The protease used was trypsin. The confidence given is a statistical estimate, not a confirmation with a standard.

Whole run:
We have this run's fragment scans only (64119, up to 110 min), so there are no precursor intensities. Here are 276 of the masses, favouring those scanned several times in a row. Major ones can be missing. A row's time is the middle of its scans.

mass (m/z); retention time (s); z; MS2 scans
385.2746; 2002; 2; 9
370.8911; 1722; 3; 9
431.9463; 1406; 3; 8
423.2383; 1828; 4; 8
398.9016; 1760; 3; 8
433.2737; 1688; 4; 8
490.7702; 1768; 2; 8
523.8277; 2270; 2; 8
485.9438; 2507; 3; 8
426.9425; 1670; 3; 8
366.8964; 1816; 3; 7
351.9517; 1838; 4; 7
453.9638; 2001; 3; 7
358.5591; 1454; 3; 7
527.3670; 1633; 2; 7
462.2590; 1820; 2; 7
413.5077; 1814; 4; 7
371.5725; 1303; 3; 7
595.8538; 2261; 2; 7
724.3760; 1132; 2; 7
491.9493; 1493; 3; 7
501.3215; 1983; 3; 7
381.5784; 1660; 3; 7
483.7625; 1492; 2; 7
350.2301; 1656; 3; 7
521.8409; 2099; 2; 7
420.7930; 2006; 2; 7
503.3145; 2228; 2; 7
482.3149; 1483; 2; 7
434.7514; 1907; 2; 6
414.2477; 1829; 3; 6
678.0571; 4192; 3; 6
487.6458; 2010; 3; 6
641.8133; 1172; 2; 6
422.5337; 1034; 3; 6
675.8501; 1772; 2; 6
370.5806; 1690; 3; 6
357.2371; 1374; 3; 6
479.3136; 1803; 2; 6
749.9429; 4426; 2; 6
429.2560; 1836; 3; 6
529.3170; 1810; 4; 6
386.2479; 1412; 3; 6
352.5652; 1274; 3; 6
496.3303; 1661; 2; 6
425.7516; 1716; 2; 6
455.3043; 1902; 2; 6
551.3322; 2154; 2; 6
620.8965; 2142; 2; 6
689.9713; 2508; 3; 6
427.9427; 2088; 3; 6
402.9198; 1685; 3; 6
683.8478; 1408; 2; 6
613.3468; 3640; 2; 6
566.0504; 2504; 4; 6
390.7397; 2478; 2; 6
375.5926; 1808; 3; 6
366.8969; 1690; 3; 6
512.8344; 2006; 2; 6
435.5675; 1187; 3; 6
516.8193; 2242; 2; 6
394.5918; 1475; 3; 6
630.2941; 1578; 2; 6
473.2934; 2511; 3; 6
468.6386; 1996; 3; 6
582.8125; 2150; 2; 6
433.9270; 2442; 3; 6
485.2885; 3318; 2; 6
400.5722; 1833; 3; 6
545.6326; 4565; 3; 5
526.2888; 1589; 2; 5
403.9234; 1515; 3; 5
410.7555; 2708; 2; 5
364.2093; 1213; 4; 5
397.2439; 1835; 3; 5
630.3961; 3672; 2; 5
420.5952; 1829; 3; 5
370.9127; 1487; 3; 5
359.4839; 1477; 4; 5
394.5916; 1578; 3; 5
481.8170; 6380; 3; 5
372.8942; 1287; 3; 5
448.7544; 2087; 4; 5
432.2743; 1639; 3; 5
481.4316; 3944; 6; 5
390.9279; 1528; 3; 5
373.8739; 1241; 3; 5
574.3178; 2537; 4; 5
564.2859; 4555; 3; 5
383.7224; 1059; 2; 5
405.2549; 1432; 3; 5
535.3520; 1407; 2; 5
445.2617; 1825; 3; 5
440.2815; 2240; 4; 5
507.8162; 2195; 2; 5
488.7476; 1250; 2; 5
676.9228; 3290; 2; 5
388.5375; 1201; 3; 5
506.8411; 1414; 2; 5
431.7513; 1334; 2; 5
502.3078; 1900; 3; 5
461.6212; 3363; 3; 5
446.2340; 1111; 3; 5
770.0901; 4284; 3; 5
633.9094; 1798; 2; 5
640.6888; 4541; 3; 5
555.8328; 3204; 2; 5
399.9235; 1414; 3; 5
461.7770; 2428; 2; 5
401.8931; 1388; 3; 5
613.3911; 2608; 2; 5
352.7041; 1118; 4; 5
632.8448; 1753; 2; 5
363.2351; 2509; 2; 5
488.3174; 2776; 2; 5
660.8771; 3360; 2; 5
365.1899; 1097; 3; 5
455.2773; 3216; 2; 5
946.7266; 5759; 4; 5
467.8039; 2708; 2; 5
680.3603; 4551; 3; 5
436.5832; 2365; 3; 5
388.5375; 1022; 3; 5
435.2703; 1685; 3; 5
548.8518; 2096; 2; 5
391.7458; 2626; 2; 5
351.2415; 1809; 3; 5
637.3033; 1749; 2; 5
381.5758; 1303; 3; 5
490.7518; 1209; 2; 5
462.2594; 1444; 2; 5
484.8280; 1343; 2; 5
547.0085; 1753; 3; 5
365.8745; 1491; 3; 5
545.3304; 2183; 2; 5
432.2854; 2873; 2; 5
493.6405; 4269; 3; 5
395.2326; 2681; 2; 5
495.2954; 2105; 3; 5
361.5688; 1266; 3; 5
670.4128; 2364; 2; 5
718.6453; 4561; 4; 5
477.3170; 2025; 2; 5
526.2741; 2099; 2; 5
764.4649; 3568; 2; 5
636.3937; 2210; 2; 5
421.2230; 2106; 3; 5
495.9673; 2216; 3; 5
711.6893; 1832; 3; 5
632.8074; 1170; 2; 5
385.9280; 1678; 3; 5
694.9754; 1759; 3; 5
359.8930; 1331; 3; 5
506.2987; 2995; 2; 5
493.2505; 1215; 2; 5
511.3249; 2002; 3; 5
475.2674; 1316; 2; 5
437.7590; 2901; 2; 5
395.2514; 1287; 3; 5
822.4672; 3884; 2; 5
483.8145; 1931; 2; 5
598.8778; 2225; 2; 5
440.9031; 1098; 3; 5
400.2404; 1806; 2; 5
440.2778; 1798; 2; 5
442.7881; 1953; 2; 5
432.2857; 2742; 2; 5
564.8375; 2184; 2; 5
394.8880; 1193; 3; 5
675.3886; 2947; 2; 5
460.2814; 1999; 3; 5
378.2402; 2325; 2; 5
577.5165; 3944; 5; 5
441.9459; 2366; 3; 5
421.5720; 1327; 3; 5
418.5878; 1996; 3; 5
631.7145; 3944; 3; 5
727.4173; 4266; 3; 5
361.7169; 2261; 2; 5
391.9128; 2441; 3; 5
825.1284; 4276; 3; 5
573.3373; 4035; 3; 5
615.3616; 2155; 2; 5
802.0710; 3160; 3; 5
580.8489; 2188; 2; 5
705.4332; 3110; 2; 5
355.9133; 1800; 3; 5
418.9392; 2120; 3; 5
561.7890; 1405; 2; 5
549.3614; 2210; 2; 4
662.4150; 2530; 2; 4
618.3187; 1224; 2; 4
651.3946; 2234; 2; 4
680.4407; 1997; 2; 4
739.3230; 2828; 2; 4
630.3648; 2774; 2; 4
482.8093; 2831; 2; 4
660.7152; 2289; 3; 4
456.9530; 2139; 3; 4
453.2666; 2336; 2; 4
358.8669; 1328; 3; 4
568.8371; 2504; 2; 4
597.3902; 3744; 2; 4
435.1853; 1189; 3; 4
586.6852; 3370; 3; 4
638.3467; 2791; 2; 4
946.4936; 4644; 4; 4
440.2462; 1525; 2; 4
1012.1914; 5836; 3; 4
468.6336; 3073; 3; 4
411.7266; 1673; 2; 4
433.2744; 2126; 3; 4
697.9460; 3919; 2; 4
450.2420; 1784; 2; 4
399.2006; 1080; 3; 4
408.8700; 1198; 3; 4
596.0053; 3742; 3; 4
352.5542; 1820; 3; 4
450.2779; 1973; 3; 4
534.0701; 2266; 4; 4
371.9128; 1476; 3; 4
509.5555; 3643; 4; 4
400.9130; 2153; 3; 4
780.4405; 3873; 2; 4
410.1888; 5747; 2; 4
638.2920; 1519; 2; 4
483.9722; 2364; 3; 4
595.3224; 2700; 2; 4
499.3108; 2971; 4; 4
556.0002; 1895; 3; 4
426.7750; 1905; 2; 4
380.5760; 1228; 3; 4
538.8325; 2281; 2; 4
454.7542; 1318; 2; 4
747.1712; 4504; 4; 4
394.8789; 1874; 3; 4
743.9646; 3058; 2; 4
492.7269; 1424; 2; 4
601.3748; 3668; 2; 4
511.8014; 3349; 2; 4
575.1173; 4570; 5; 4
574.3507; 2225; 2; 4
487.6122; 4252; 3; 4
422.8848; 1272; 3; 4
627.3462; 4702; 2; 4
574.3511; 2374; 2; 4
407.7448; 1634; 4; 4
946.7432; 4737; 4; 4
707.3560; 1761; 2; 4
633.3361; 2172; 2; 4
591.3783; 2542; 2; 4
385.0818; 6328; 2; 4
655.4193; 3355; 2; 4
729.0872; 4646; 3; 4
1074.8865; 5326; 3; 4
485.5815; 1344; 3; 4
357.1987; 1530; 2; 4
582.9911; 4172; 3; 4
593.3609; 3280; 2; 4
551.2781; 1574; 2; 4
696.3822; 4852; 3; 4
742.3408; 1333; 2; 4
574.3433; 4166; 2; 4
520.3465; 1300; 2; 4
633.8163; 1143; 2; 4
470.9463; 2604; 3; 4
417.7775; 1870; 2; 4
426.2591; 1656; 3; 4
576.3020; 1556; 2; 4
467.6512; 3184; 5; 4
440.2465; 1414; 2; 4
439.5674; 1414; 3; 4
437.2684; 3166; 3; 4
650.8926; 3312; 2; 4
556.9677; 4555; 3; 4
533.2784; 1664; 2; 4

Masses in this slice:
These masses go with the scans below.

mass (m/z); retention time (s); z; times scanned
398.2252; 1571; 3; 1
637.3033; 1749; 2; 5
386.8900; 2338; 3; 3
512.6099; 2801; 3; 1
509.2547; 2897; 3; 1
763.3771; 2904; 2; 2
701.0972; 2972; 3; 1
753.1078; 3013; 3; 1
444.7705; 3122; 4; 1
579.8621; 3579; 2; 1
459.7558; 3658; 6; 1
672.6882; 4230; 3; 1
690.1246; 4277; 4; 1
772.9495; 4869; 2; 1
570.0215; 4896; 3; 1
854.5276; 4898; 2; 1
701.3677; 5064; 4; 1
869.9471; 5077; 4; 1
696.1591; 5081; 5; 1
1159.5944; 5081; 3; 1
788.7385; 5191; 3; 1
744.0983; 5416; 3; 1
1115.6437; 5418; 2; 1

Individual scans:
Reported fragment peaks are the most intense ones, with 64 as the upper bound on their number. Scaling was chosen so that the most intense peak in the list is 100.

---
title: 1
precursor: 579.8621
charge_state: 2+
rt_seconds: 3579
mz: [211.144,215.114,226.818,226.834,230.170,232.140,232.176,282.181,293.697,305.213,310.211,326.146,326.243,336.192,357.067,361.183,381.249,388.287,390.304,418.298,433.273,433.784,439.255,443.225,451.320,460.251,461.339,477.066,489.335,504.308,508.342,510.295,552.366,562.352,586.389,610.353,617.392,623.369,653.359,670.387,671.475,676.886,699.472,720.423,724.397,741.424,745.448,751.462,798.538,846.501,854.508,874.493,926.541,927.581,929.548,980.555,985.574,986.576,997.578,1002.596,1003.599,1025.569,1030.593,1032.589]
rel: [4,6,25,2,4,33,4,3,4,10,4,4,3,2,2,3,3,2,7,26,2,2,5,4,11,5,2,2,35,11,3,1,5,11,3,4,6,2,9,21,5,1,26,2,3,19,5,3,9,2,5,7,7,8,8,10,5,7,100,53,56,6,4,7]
Sequence: (tmtpro)-LAPIVEGR
Match probability: 99%
Also possible: none found
Identified fragments:
m/z 232.140: y2
m/z 361.183: y3
m/z 460.251: y4
m/z 670.387: y6
m/z 741.424: y7
m/z 418.298: b1
m/z 489.335: b2
m/z 586.389: b3
m/z 699.472: b4
m/z 798.538: b5
m/z 927.581: b6
m/z 215.114: y2-NH3
m/z 443.225: y4-NH3
m/z 653.359: y6-NH3
m/z 724.397: y7-NH3
m/z 390.304: a1
m/z 461.339: a2
m/z 671.475: a4
m/z 282.181: int. API
m/z 310.211: int. PIV
m/z 381.249: int. APIV
m/z 439.255: int. PIVE
m/z 305.213: cleaved tag
Probably co-isolated: (tmtpro)-AQLQEIAQTK(tmtpro) [z=3] - y1 451.320, b2 504.308, y2 552.366, b3 617.392, b4 745.448, y4 751.462, b5 874.493

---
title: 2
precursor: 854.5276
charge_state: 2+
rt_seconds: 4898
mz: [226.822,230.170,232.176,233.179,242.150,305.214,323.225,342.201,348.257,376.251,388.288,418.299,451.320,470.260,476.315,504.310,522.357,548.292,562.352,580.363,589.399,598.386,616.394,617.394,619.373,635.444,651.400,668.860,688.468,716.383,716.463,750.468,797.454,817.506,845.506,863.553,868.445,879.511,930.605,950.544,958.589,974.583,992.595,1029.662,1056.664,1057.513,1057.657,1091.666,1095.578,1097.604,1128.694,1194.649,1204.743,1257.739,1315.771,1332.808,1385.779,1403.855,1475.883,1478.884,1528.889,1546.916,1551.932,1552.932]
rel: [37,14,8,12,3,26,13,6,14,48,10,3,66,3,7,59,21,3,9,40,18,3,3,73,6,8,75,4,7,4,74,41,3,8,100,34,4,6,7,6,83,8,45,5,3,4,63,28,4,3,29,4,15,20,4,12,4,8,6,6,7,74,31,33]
Sequence: (tmtpro)-AQLVELVAEK(tmtpro)
Match probability: 99%
Also possible: none found
Identified fragments:
m/z 451.320: y1
m/z 580.363: y2
m/z 651.400: y3
m/z 750.468: y4
m/z 863.553: y5
m/z 992.595: y6
m/z 1091.666: y7
m/z 1204.743: y8
m/z 1332.808: y9
m/z 376.251: b1
m/z 504.310: b2
m/z 617.394: b3
m/z 716.463: b4
m/z 845.506: b5
m/z 958.589: b6
m/z 1057.657: b7
m/z 1128.694: b8
m/z 1257.739: b9
m/z 562.352: y2-H2O
m/z 974.583: y6-H2O
m/z 1315.771: y9-NH3
m/z 348.257: a1
m/z 476.315: a2
m/z 589.399: a3
m/z 688.468: a4
m/z 817.506: a5
m/z 1029.662: a7
m/z 242.150: int. QL
m/z 342.201: int. LVE
m/z 470.260: int. QLVE
m/z 305.214: cleaved tag
Probably co-isolated: (tmtpro)-VQNASYQVAAYLADEIAK(tmtpro) [z=3] - y2 522.357, y3 635.444, y5 879.511, y6 950.544, b7 1095.578, b8 1194.649

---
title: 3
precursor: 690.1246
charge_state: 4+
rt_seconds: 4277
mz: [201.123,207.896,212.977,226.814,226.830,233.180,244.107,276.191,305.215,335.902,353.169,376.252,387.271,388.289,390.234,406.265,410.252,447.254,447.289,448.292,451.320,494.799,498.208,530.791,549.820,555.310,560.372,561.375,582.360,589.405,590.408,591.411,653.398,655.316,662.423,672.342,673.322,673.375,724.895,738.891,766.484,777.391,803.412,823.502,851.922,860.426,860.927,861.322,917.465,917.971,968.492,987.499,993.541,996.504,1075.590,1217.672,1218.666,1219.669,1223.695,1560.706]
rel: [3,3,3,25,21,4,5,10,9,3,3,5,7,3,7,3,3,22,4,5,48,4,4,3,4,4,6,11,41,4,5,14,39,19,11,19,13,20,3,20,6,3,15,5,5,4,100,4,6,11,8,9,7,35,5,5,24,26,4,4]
Sequence: (tmtpro)-TSIGRPAPSSSMEDITGIAMK(tmtpro)
Match probability: 99%
Also possible: none found
Identified fragments:
m/z 451.320: y1
m/z 582.360: y2
m/z 653.398: y3
m/z 766.484: y4
m/z 823.502: y5
m/z 406.265: b1
m/z 410.252: b5 2+
m/z 673.375: b11 2+
m/z 738.891: b12 2+
m/z 803.412: b13 2+
m/z 860.927: b14 2+
m/z 917.465: b15 2+
m/z 996.504: b17 2+
m/z 851.922: b14-H2O 2+
m/z 987.499: b17-H2O 2+
m/z 201.123: int. SI
m/z 305.215: cleaved tag
m/z 917.971: b15 2+ 13C

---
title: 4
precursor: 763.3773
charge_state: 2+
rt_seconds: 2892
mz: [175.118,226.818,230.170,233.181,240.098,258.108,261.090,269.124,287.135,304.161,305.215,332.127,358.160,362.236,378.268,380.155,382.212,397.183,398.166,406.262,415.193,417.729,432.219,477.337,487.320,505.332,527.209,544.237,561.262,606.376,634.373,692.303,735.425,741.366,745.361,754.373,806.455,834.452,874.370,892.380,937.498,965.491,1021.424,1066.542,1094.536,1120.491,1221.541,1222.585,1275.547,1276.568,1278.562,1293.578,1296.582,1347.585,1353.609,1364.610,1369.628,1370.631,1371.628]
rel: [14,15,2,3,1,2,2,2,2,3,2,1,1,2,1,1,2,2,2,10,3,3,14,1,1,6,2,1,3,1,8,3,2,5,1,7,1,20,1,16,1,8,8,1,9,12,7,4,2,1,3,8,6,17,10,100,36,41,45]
Sequence: (tmtpro)-TVEEAMEQER
Match probability: 99%
Also possible: none found
Identified fragments:
m/z 175.118: y1
m/z 304.161: y2
m/z 432.219: y3
m/z 561.262: y4
m/z 692.303: y5
m/z 892.380: y7
m/z 1021.424: y8
m/z 1120.491: y9
m/z 406.262: b1
m/z 505.332: b2
m/z 634.373: b3
m/z 834.452: b5
m/z 965.491: b6
m/z 1094.536: b7
m/z 1222.585: b8
m/z 287.135: y2-NH3
m/z 415.193: y3-NH3
m/z 544.237: y4-NH3
m/z 874.370: y7-H2O
m/z 487.320: b2-H2O
m/z 378.268: a1
m/z 477.337: a2
m/z 606.376: a3
m/z 806.455: a5
m/z 937.498: a6
m/z 1066.542: a7
m/z 754.373: precursor-H2O 2+
m/z 332.127: int. EAM
m/z 358.160: int. VEE
m/z 305.215: cleaved tag

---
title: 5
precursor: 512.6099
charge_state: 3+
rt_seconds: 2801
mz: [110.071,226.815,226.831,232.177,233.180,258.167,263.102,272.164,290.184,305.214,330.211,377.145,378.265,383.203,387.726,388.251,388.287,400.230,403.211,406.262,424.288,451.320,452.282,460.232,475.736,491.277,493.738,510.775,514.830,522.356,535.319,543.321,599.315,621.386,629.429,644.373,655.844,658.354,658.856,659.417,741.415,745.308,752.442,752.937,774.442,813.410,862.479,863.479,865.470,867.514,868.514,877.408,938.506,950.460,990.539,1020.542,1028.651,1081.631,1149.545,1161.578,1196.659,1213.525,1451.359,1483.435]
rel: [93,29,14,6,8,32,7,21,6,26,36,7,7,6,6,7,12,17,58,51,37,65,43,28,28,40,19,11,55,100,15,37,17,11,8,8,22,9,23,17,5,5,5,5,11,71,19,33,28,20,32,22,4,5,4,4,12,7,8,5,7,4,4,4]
Sequence: (tmtpro)-FM(ox)YDHAK(tmtpro)
Match probability: 99%
Also possible: none found
Identified fragments:
m/z 451.320: y1
m/z 522.356: y2
m/z 659.417: y3
m/z 330.211: y3 2+
m/z 774.442: y4
m/z 387.726: y4 2+
m/z 452.282: b1
m/z 599.315: b2
m/z 877.408: b4
m/z 1020.542: y6-CH4SO
m/z 535.319: b2-CH4SO
m/z 813.410: b4-CH4SO
m/z 424.288: a1
m/z 491.277: precursor-CH4SO 3+
m/z 110.071: imm. H
m/z 305.214: cleaved tag

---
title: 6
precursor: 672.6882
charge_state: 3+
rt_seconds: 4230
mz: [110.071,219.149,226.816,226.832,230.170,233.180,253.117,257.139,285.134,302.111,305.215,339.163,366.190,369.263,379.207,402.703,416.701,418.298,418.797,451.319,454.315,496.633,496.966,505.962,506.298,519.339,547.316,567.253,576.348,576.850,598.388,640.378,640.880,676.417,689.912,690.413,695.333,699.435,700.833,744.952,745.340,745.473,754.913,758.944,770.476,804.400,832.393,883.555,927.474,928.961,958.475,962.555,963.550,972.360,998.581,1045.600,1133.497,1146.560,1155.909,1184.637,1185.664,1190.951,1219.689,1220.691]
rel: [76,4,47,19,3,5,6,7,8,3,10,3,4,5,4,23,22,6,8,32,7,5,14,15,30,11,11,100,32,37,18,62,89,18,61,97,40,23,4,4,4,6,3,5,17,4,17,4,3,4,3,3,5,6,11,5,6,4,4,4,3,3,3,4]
Sequence: (tmtpro)-ETC(cam)HWDLATFK(tmtpro)
Match probability: 99%
Also possible: none found
Identified fragments:
m/z 451.319: y1
m/z 598.388: y2
m/z 699.435: y3
m/z 770.476: y4
m/z 883.555: y5
m/z 998.581: y6
m/z 695.333: b3
m/z 832.393: b4
m/z 416.701: b4 2+
m/z 1133.497: b6
m/z 567.253: b6 2+
m/z 700.833: b9-H2O 2+
m/z 804.400: a4
m/z 110.071: imm. H
m/z 305.215: cleaved tag

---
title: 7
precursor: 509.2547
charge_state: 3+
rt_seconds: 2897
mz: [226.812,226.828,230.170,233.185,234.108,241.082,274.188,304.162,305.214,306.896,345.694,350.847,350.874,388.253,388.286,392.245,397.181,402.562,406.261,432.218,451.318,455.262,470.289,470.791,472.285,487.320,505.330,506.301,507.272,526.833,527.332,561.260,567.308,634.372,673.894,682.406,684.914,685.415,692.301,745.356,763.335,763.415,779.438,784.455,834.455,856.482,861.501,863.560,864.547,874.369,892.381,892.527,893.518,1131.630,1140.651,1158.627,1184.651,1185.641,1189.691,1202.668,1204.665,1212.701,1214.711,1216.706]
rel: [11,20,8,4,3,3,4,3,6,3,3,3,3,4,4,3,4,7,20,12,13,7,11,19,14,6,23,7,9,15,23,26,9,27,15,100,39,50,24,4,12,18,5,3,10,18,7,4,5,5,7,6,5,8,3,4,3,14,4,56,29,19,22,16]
The same neutral mass as scan 4, at another charge and at about the same time. Shared peaks include that scan's b2, b3, b5, y2, y3, y4, y5 and y7.
Sequence: (tmtpro)-TVEEAMEQER
Match probability: 99%
Also possible: none found
Identified fragments:
m/z 304.162: y2
m/z 432.218: y3
m/z 561.260: y4
m/z 692.301: y5
m/z 763.335: y6
m/z 892.381: y7
m/z 406.261: b1
m/z 505.330: b2
m/z 634.372: b3
m/z 763.415: b4
m/z 834.455: b5
m/z 874.369: y7-H2O
m/z 487.320: b2-H2O
m/z 305.214: cleaved tag

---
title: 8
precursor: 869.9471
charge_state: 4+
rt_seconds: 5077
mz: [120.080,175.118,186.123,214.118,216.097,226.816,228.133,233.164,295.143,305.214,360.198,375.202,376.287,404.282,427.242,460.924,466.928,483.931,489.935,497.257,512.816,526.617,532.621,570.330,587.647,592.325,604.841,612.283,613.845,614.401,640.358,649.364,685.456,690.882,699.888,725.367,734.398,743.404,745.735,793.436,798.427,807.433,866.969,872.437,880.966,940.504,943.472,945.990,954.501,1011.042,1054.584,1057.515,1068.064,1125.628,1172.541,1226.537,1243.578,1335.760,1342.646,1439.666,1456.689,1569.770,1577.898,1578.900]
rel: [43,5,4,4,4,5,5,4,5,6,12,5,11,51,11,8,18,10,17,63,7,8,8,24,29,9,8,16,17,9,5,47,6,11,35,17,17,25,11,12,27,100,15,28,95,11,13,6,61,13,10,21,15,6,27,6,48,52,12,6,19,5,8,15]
Sequence: (tmtpro)-TADK(tmtpro)DSATSQFFINVADNAFLDHGQR
Match probability: 99%
Also possible: none found
Identified fragments:
m/z 175.118: y1
m/z 360.198: y3
m/z 497.257: y4
m/z 612.283: y5
m/z 725.367: y6
m/z 872.437: y7
m/z 943.472: y8
m/z 1057.515: y9
m/z 1172.541: y10
m/z 1243.578: y11
m/z 1342.646: y12
m/z 1456.689: y13
m/z 1569.770: y14
m/z 592.325: b3
m/z 512.816: b4 2+
m/z 570.330: b5 2+
m/z 613.845: b6 2+
m/z 649.364: b7 2+
m/z 699.888: b8 2+
m/z 743.404: b9 2+
m/z 807.433: b10 2+
m/z 880.966: b11 2+
m/z 954.501: b12 2+
m/z 1011.042: b13 2+
m/z 1068.064: b14 2+
m/z 1439.666: y13-NH3
m/z 604.841: b6-H2O 2+
m/z 640.358: b7-H2O 2+
m/z 690.882: b8-H2O 2+
m/z 734.398: b9-H2O 2+
m/z 798.427: b10-H2O 2+
m/z 945.990: b12-NH3 2+
m/z 186.123: int. NV-CO
m/z 214.118: int. NV
m/z 216.097: int. SQ
m/z 228.133: int. IN
m/z 295.143: int. FF
m/z 375.202: int. FIN
m/z 120.080: imm. F
m/z 305.214: cleaved tag

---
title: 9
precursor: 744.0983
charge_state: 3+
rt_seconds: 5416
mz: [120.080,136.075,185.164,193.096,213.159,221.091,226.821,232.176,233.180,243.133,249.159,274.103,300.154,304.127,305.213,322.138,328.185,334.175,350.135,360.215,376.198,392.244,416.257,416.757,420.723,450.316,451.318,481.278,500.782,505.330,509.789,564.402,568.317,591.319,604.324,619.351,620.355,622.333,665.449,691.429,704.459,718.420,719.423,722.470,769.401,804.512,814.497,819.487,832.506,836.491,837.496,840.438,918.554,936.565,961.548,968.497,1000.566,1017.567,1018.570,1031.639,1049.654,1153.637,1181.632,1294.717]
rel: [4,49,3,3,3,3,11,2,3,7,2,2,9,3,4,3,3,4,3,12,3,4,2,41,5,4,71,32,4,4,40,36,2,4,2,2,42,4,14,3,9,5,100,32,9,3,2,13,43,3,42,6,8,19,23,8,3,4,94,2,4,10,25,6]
Sequence: (tmtpro)-SLDVLEGYLVDGTLK(tmtpro)
Match probability: 99%
Also possible: none found
Identified fragments:
m/z 451.318: y1
m/z 564.402: y2
m/z 665.449: y3
m/z 722.470: y4
m/z 837.496: y5
m/z 936.565: y6
m/z 1049.654: y7
m/z 392.244: b1
m/z 505.330: b2
m/z 620.355: b3
m/z 719.423: b4
m/z 832.506: b5
m/z 961.548: b6
m/z 1018.570: b7
m/z 1181.632: b8
m/z 1294.717: b9
m/z 704.459: y4-H2O
m/z 819.487: y5-H2O
m/z 918.554: y6-H2O
m/z 1031.639: y7-H2O
m/z 814.497: b5-H2O
m/z 1000.566: b7-H2O
m/z 691.429: a4
m/z 804.512: a5
m/z 1153.637: a8
m/z 185.164: int. VL-CO
m/z 193.096: int. GY-CO
m/z 213.159: int. VL
m/z 221.091: int. GY
m/z 243.133: int. LE
m/z 274.103: int. DGT
m/z 300.154: int. LEG
m/z 328.185: int. LDV
m/z 334.175: int. GYL
m/z 350.135: int. EGY
m/z 136.075: imm. Y
m/z 305.213: cleaved tag

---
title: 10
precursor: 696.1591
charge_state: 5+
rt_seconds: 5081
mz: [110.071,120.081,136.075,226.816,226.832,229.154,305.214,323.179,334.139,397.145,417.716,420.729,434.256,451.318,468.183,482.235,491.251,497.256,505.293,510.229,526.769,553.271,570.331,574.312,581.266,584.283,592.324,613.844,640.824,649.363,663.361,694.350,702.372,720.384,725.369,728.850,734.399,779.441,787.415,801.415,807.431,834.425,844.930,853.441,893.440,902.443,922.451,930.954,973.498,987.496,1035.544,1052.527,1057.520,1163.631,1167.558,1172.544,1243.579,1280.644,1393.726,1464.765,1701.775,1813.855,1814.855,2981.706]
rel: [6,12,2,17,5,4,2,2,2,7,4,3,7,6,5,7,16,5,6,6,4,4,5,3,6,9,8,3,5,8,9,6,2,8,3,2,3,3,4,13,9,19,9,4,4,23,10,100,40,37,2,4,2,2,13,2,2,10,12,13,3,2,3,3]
Same neutral mass as scan 8, at another charge and at about the same time. Recurring here: scan 8's b6 2+, b7 2+, b10 2+, y4, y6, y9, y10 and y11.
Sequence: (tmtpro)-TADK(tmtpro)DSATSQFFINVADNAFLDHGQR
Match probability: 90%
Also possible: none found
Identified fragments:
m/z 497.256: y4
m/z 725.369: y6
m/z 1057.520: y9
m/z 1172.544: y10
m/z 1243.579: y11
m/z 728.850: y13 2+
m/z 592.324: b3
m/z 570.331: b5 2+
m/z 613.844: b6 2+
m/z 649.363: b7 2+
m/z 807.431: b10 2+
m/z 987.496: y17-H2O 2+
m/z 574.312: b3-H2O
m/z 734.399: b9-H2O 2+
m/z 110.071: imm. H
m/z 120.081: imm. F
m/z 305.214: cleaved tag

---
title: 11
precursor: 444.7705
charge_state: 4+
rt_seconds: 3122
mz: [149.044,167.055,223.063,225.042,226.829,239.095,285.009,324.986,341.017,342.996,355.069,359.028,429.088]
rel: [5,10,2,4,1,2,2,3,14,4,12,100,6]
Sequence: (tmtpro)-DLGHTDILK(tmtpro)R
Match probability: 60%
Also possible: other - 40%
Identified fragments: no ion series assigned

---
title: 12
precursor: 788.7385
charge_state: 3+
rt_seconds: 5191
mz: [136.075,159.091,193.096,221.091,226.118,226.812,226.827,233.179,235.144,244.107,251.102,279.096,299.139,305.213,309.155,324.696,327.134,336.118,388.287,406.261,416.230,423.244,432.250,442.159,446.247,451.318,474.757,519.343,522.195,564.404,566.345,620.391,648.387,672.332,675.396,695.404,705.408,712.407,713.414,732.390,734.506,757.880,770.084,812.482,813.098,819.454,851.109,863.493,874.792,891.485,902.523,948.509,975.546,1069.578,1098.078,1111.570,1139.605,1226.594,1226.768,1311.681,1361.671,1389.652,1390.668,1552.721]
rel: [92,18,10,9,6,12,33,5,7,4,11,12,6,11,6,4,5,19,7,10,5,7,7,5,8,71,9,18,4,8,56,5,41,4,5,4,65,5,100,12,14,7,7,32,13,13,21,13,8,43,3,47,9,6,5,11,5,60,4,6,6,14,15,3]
Sequence: (tmtpro)-TLEGWGYDYYVFDK(tmtpro)
Match probability: 99%
Also possible: none found
Identified fragments:
m/z 451.318: y1
m/z 566.345: y2
m/z 713.414: y3
m/z 812.482: y4
m/z 975.546: y5
m/z 406.261: b1
m/z 519.343: b2
m/z 648.387: b3
m/z 705.408: b4
m/z 891.485: b5
m/z 948.509: b6
m/z 1111.570: b7
m/z 1226.594: b8
m/z 1389.652: b9
m/z 1552.721: b10
m/z 695.404: y3-H2O
m/z 620.391: a3
m/z 863.493: a5
m/z 1361.671: a9
m/z 193.096: int. GY-CO
m/z 221.091: int. GY
m/z 244.107: int. GW
m/z 251.102: int. YD-CO
m/z 279.096: int. YD
m/z 299.139: int. YY-CO
m/z 327.134: int. YY
m/z 336.118: int. GYD
m/z 442.159: int. YDY
m/z 522.195: int. WGYD
m/z 136.075: imm. Y
m/z 159.091: imm. W
m/z 305.213: cleaved tag

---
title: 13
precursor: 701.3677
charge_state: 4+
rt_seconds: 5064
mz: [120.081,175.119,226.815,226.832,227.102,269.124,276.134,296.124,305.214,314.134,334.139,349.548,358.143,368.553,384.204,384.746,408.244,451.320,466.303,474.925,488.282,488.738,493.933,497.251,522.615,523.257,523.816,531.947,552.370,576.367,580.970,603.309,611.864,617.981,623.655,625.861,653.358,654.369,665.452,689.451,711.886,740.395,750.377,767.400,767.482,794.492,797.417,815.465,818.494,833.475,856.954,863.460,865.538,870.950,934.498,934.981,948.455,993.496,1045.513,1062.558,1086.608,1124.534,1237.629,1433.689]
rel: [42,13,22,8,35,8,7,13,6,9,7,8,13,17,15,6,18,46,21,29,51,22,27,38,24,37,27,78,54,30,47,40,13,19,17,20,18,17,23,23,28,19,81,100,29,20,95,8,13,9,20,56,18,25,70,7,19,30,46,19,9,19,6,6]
Sequence: (tmtpro)-K(tmtpro)GHDGFGDGNFQALFDAIER
Match probability: 99%
Also possible: none found
Identified fragments:
m/z 175.119: y1
m/z 488.282: y4
m/z 603.309: y5
m/z 750.377: y6
m/z 863.460: y7
m/z 934.498: y8
m/z 1062.558: y9
m/z 466.303: b3 2+
m/z 523.816: b4 2+
m/z 349.548: b4 3+
m/z 368.553: b5 3+
m/z 625.861: b6 2+
m/z 654.369: b7 2+
m/z 711.886: b8 2+
m/z 474.925: b8 3+
m/z 740.395: b9 2+
m/z 493.933: b9 3+
m/z 797.417: b10 2+
m/z 531.947: b10 3+
m/z 870.950: b11 2+
m/z 580.970: b11 3+
m/z 934.981: b12 2+
m/z 623.655: b12 3+
m/z 276.134: int. FQ
m/z 334.139: int. FDA
m/z 120.081: imm. F
m/z 305.214: cleaved tag

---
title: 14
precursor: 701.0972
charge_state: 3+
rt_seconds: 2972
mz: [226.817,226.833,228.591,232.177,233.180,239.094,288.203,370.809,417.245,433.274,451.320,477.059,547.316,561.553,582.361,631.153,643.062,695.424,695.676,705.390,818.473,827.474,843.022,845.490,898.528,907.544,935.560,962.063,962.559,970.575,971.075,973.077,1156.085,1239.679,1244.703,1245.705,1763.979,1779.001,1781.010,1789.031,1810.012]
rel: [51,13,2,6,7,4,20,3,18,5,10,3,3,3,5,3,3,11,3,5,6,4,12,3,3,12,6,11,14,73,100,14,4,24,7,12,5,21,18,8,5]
Sequence: no reliable match

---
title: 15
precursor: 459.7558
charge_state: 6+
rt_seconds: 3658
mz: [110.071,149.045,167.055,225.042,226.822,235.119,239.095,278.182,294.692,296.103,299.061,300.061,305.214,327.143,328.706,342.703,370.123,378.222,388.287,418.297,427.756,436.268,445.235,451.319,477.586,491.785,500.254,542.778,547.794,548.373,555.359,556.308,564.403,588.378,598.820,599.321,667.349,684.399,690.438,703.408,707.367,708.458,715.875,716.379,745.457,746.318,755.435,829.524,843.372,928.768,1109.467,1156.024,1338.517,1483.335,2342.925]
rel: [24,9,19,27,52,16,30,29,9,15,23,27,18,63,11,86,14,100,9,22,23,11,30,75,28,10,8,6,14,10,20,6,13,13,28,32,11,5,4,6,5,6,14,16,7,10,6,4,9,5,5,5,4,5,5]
Sequence: (tmtpro)-LHEAVQEIVPHLNEHDHK(tmtpro)
Match probability: 99%
Also possible: none found
Identified fragments:
m/z 451.319: y1
m/z 588.378: y2
m/z 294.692: y2 2+
m/z 703.408: y3
m/z 598.820: y7 2+
m/z 667.349: y8 2+
m/z 445.235: y8 3+
m/z 715.875: y9 2+
m/z 477.586: y9 3+
m/z 418.297: b1
m/z 555.359: b2
m/z 278.182: b2 2+
m/z 684.399: b3
m/z 342.703: b3 2+
m/z 755.435: b4
m/z 378.222: b4 2+
m/z 427.756: b5 2+
m/z 491.785: b6 2+
m/z 556.308: b7 2+
m/z 707.367: y9-NH3 2+
m/z 547.794: b7-NH3 2+
m/z 235.119: int. PH
m/z 110.071: imm. H
m/z 305.214: cleaved tag
m/z 599.321: y7 2+ 13C
m/z 716.379: y9 2+ 13C

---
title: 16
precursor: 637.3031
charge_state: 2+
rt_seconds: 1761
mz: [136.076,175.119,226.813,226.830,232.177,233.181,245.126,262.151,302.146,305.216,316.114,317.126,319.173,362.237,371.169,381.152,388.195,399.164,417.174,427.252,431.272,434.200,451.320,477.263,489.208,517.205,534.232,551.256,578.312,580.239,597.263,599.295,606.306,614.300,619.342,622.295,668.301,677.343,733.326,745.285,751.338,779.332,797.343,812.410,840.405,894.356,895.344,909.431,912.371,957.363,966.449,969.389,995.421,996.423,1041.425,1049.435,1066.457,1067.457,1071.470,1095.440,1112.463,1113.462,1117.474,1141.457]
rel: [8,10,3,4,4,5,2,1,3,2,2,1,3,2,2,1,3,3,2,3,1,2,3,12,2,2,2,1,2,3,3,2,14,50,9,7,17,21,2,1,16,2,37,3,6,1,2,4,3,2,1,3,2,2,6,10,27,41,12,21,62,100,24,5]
Sequence: (tmtpro)-GDEAYS(fo)GSR
Match probability: 90%
Also possible: none found
Identified fragments:
m/z 175.119: y1
m/z 262.151: y2
m/z 319.173: y3
m/z 434.200: y4
m/z 597.263: y5
m/z 668.301: y6
m/z 797.343: y7
m/z 912.371: y8
m/z 362.237: b1
m/z 477.263: b2
m/z 606.306: b3
m/z 677.343: b4
m/z 840.405: b5
m/z 245.126: y2-NH3
m/z 302.146: y3-NH3
m/z 417.174: y4-NH3
m/z 580.239: y5-NH3
m/z 779.332: y7-H2O
m/z 894.356: y8-H2O
m/z 895.344: y8-NH3
m/z 578.312: a3
m/z 812.410: a5
m/z 316.114: int. DEA
m/z 136.076: imm. Y
m/z 305.216: cleaved tag

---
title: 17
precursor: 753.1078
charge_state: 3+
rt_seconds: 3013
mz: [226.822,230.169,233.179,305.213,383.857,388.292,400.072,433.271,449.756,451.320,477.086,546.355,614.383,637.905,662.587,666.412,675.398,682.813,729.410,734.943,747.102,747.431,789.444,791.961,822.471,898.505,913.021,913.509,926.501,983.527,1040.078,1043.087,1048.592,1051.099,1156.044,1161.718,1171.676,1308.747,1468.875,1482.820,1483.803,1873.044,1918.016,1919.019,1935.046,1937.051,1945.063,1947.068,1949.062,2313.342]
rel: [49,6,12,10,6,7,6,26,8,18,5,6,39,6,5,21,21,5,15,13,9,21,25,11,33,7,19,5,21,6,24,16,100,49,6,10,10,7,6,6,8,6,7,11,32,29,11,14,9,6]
Sequence: (tmtpro)-QLENHGLK(tmtpro)DYK(tmtpro)
Match probability: 99%
Also possible: none found
Identified fragments:
m/z 451.320: y1
m/z 614.383: y2
m/z 729.410: y3
m/z 1161.718: y4
m/z 637.905: y5 2+
m/z 666.412: y6 2+
m/z 1468.875: y7
m/z 734.943: y7 2+
m/z 791.961: y8 2+
m/z 913.021: y10 2+
m/z 433.271: b1
m/z 546.355: b2
m/z 675.398: b3
m/z 789.444: b4
m/z 926.501: b5
m/z 983.527: b6
m/z 822.471: b9 2+
m/z 898.505: a5
m/z 747.102: precursor-H2O 3+
m/z 747.431: precursor-NH3 3+
m/z 305.213: cleaved tag

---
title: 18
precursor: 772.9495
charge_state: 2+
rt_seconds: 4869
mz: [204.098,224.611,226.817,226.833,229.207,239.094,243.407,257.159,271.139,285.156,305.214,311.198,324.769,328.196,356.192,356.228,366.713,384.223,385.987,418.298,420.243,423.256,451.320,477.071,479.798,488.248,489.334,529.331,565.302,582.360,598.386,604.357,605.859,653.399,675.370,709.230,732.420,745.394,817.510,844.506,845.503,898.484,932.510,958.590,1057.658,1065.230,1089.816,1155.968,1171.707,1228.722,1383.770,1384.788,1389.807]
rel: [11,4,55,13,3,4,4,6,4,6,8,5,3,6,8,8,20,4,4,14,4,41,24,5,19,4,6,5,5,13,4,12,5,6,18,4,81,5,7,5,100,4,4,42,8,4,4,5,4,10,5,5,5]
Sequence: (tmtpro)-IADQLIVGGGIAN
Match probability: 99%
Also possible: none found
Identified fragments:
m/z 204.098: y2
m/z 488.248: y6
m/z 418.298: b1
m/z 489.334: b2
m/z 604.357: b3
m/z 732.420: b4
m/z 845.503: b5
m/z 958.590: b6
m/z 1057.658: b7
m/z 1171.707: b9
m/z 1228.722: b10
m/z 356.192: y4-H2O
m/z 817.510: a5
m/z 271.139: int. VGGG
m/z 285.156: int. GGGI
m/z 305.214: cleaved tag

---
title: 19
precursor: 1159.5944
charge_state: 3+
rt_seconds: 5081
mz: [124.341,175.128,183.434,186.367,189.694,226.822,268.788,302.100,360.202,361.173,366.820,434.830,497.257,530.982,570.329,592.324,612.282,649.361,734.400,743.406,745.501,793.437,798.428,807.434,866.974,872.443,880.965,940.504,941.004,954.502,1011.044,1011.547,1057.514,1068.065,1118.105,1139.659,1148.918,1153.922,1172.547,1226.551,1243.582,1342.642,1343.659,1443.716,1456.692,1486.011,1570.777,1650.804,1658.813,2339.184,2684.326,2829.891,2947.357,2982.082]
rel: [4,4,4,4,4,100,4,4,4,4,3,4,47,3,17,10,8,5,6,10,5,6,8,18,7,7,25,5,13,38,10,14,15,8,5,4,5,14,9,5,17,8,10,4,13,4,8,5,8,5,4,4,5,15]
The same neutral mass as scan 8, at another charge and at about the same time. Shared peaks include scan 8's y4, y5, y7, y9, y10, y11, y12 and y13.
Sequence: (tmtpro)-TADK(tmtpro)DSATSQFFINVADNAFLDHGQR
Match probability: 99%
Also possible: none found
Identified fragments:
m/z 360.202: y3
m/z 497.257: y4
m/z 612.282: y5
m/z 872.443: y7
m/z 1057.514: y9
m/z 1172.547: y10
m/z 1243.582: y11
m/z 1342.642: y12
m/z 1456.692: y13
m/z 592.324: b3
m/z 1139.659: b5
m/z 570.329: b5 2+
m/z 649.361: b7 2+
m/z 743.406: b9 2+
m/z 807.434: b10 2+
m/z 880.965: b11 2+
m/z 954.502: b12 2+
m/z 1011.044: b13 2+
m/z 1068.065: b14 2+
m/z 1226.551: y11-NH3
m/z 734.400: b9-H2O 2+
m/z 798.428: b10-H2O 2+
m/z 1153.922: precursor-NH3 3+
m/z 1011.547: b13 2+ 13C

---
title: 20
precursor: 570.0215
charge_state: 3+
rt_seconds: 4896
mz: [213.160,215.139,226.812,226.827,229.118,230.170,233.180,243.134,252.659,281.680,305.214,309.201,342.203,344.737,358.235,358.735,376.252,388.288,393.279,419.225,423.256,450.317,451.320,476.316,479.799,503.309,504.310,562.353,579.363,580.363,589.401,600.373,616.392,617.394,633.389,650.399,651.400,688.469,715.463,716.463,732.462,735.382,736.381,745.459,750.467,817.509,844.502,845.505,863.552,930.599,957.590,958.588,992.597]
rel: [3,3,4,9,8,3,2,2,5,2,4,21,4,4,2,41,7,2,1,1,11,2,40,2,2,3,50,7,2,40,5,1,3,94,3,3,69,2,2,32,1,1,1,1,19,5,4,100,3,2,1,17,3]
Same neutral mass as scan 2, at another charge and at about the same time. The peaks in common include scan 2's b5, b6, y1, y2, y3, y4, y5 and y6.
Sequence: (tmtpro)-AQLVELVAEK(tmtpro)
Match probability: 99%
Also possible: none found
Identified fragments:
m/z 451.320: y1
m/z 580.363: y2
m/z 651.400: y3
m/z 750.467: y4
m/z 863.552: y5
m/z 992.597: y6
m/z 376.252: b1
m/z 504.310: b2
m/z 617.394: b3
m/z 716.463: b4
m/z 845.505: b5
m/z 958.588: b6
m/z 562.353: y2-H2O
m/z 281.680: y2-H2O 2+
m/z 633.389: y3-H2O
m/z 732.462: y4-H2O
m/z 600.373: b3-NH3
m/z 476.316: a2
m/z 589.401: a3
m/z 688.469: a4
m/z 817.509: a5
m/z 930.599: a6
m/z 213.160: int. LV
m/z 215.139: int. EL-CO
m/z 229.118: int. VE
m/z 243.134: int. EL
m/z 342.203: int. LVE
m/z 305.214: cleaved tag

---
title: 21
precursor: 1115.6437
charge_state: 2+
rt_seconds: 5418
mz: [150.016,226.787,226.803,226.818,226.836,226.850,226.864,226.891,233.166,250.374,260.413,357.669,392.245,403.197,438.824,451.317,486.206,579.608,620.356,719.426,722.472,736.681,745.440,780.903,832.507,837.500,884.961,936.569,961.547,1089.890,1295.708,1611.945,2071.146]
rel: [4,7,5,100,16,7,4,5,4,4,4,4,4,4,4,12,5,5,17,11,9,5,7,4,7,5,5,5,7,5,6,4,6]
The same neutral mass as scan 9, in a different charge state and at about the same time. Shared peaks include scan 9's b3, b4, b5, b6, y1, y4, y5 and y6.
Sequence: (tmtpro)-SLDVLEGYLVDGTLK(tmtpro)
Match probability: 99%
Also possible: none found
Identified fragments:
m/z 451.317: y1
m/z 722.472: y4
m/z 837.500: y5
m/z 936.569: y6
m/z 392.245: b1
m/z 620.356: b3
m/z 719.426: b4
m/z 832.507: b5
m/z 961.547: b6

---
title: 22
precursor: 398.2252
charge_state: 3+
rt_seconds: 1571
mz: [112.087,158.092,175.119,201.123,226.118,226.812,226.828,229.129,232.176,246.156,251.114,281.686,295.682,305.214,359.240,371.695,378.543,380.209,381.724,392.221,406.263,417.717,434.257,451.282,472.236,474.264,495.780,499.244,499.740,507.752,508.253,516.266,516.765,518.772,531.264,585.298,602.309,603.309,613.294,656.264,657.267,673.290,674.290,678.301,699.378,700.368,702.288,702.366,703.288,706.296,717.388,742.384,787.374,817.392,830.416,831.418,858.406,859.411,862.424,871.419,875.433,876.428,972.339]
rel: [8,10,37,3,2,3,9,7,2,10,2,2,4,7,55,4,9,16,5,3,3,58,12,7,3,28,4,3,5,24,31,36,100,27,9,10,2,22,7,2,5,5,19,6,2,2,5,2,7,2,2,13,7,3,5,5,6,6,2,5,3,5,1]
Sequence: (tmtpro)-EREDLAR
Match probability: 99%
Also possible: none found
Identified fragments:
m/z 175.119: y1
m/z 246.156: y2
m/z 359.240: y3
m/z 474.264: y4
m/z 603.309: y5
m/z 380.209: y6 2+
m/z 434.257: b1
m/z 295.682: b2 2+
m/z 417.717: b4 2+
m/z 158.092: y1-NH3
m/z 229.129: y2-NH3
m/z 585.298: y5-H2O
m/z 742.384: y6-NH3
m/z 371.695: y6-NH3 2+
m/z 817.392: b4-NH3
m/z 406.263: a1
m/z 392.221: precursor-H2O 3+
m/z 112.087: imm. R-NH3
m/z 305.214: cleaved tag

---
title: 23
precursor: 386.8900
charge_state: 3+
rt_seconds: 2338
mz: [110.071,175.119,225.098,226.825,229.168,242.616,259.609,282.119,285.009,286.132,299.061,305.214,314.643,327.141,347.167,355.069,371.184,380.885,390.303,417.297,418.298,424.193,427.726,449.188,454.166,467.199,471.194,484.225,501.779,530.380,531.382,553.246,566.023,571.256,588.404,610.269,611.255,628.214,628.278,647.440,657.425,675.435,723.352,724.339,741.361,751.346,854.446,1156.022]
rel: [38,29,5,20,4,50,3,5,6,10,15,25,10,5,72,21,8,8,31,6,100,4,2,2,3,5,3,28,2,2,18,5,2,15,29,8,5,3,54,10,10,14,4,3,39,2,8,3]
Sequence: (tmtpro)-LLGSHGDR
Match probability: 99%
Also possible: none found
Identified fragments:
m/z 175.119: y1
m/z 347.167: y3
m/z 484.225: y4
m/z 242.616: y4 2+
m/z 571.256: y5
m/z 286.132: y5 2+
m/z 628.278: y6
m/z 314.643: y6 2+
m/z 741.361: y7
m/z 371.184: y7 2+
m/z 418.298: b1
m/z 531.382: b2
m/z 588.404: b3
m/z 675.435: b4
m/z 467.199: y4-NH3
m/z 553.246: y5-H2O
m/z 610.269: y6-H2O
m/z 611.255: y6-NH3
m/z 723.352: y7-H2O
m/z 724.339: y7-NH3
m/z 657.425: b4-H2O
m/z 390.303: a1
m/z 647.440: a4
m/z 380.885: precursor-H2O 3+
m/z 225.098: int. SH
m/z 282.119: int. GSH
m/z 110.071: imm. H
m/z 305.214: cleaved tag

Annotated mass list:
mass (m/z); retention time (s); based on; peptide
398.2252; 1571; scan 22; (tmtpro)-EREDLAR
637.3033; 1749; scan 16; (tmtpro)-GDEAYS(fo)GSR
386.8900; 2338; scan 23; (tmtpro)-LLGSHGDR
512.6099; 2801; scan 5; (tmtpro)-FM(ox)YDHAK(tmtpro)
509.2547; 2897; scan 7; (tmtpro)-TVEEAMEQER
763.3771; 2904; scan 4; (tmtpro)-TVEEAMEQER
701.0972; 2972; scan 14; unknown
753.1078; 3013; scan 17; (tmtpro)-QLENHGLK(tmtpro)DYK(tmtpro)
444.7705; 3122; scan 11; (tmtpro)-DLGHTDILK(tmtpro)R (uncertain)
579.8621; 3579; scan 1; (tmtpro)-LAPIVEGR
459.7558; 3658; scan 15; (tmtpro)-LHEAVQEIVPHLNEHDHK(tmtpro)
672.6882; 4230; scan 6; (tmtpro)-ETC(cam)HWDLATFK(tmtpro)
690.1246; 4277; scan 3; (tmtpro)-TSIGRPAPSSSMEDITGIAMK(tmtpro)
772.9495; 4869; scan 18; (tmtpro)-IADQLIVGGGIAN
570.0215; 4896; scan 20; (tmtpro)-AQLVELVAEK(tmtpro)
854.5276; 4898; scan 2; (tmtpro)-AQLVELVAEK(tmtpro)
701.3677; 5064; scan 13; (tmtpro)-K(tmtpro)GHDGFGDGNFQALFDAIER
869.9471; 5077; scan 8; (tmtpro)-TADK(tmtpro)DSATSQFFINVADNAFLDHGQR
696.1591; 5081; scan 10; (tmtpro)-TADK(tmtpro)DSATSQFFINVADNAFLDHGQR
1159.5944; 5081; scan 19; (tmtpro)-TADK(tmtpro)DSATSQFFINVADNAFLDHGQR
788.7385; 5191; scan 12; (tmtpro)-TLEGWGYDYYVFDK(tmtpro)
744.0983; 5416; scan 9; (tmtpro)-SLDVLEGYLVDGTLK(tmtpro)
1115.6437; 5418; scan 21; (tmtpro)-SLDVLEGYLVDGTLK(tmtpro)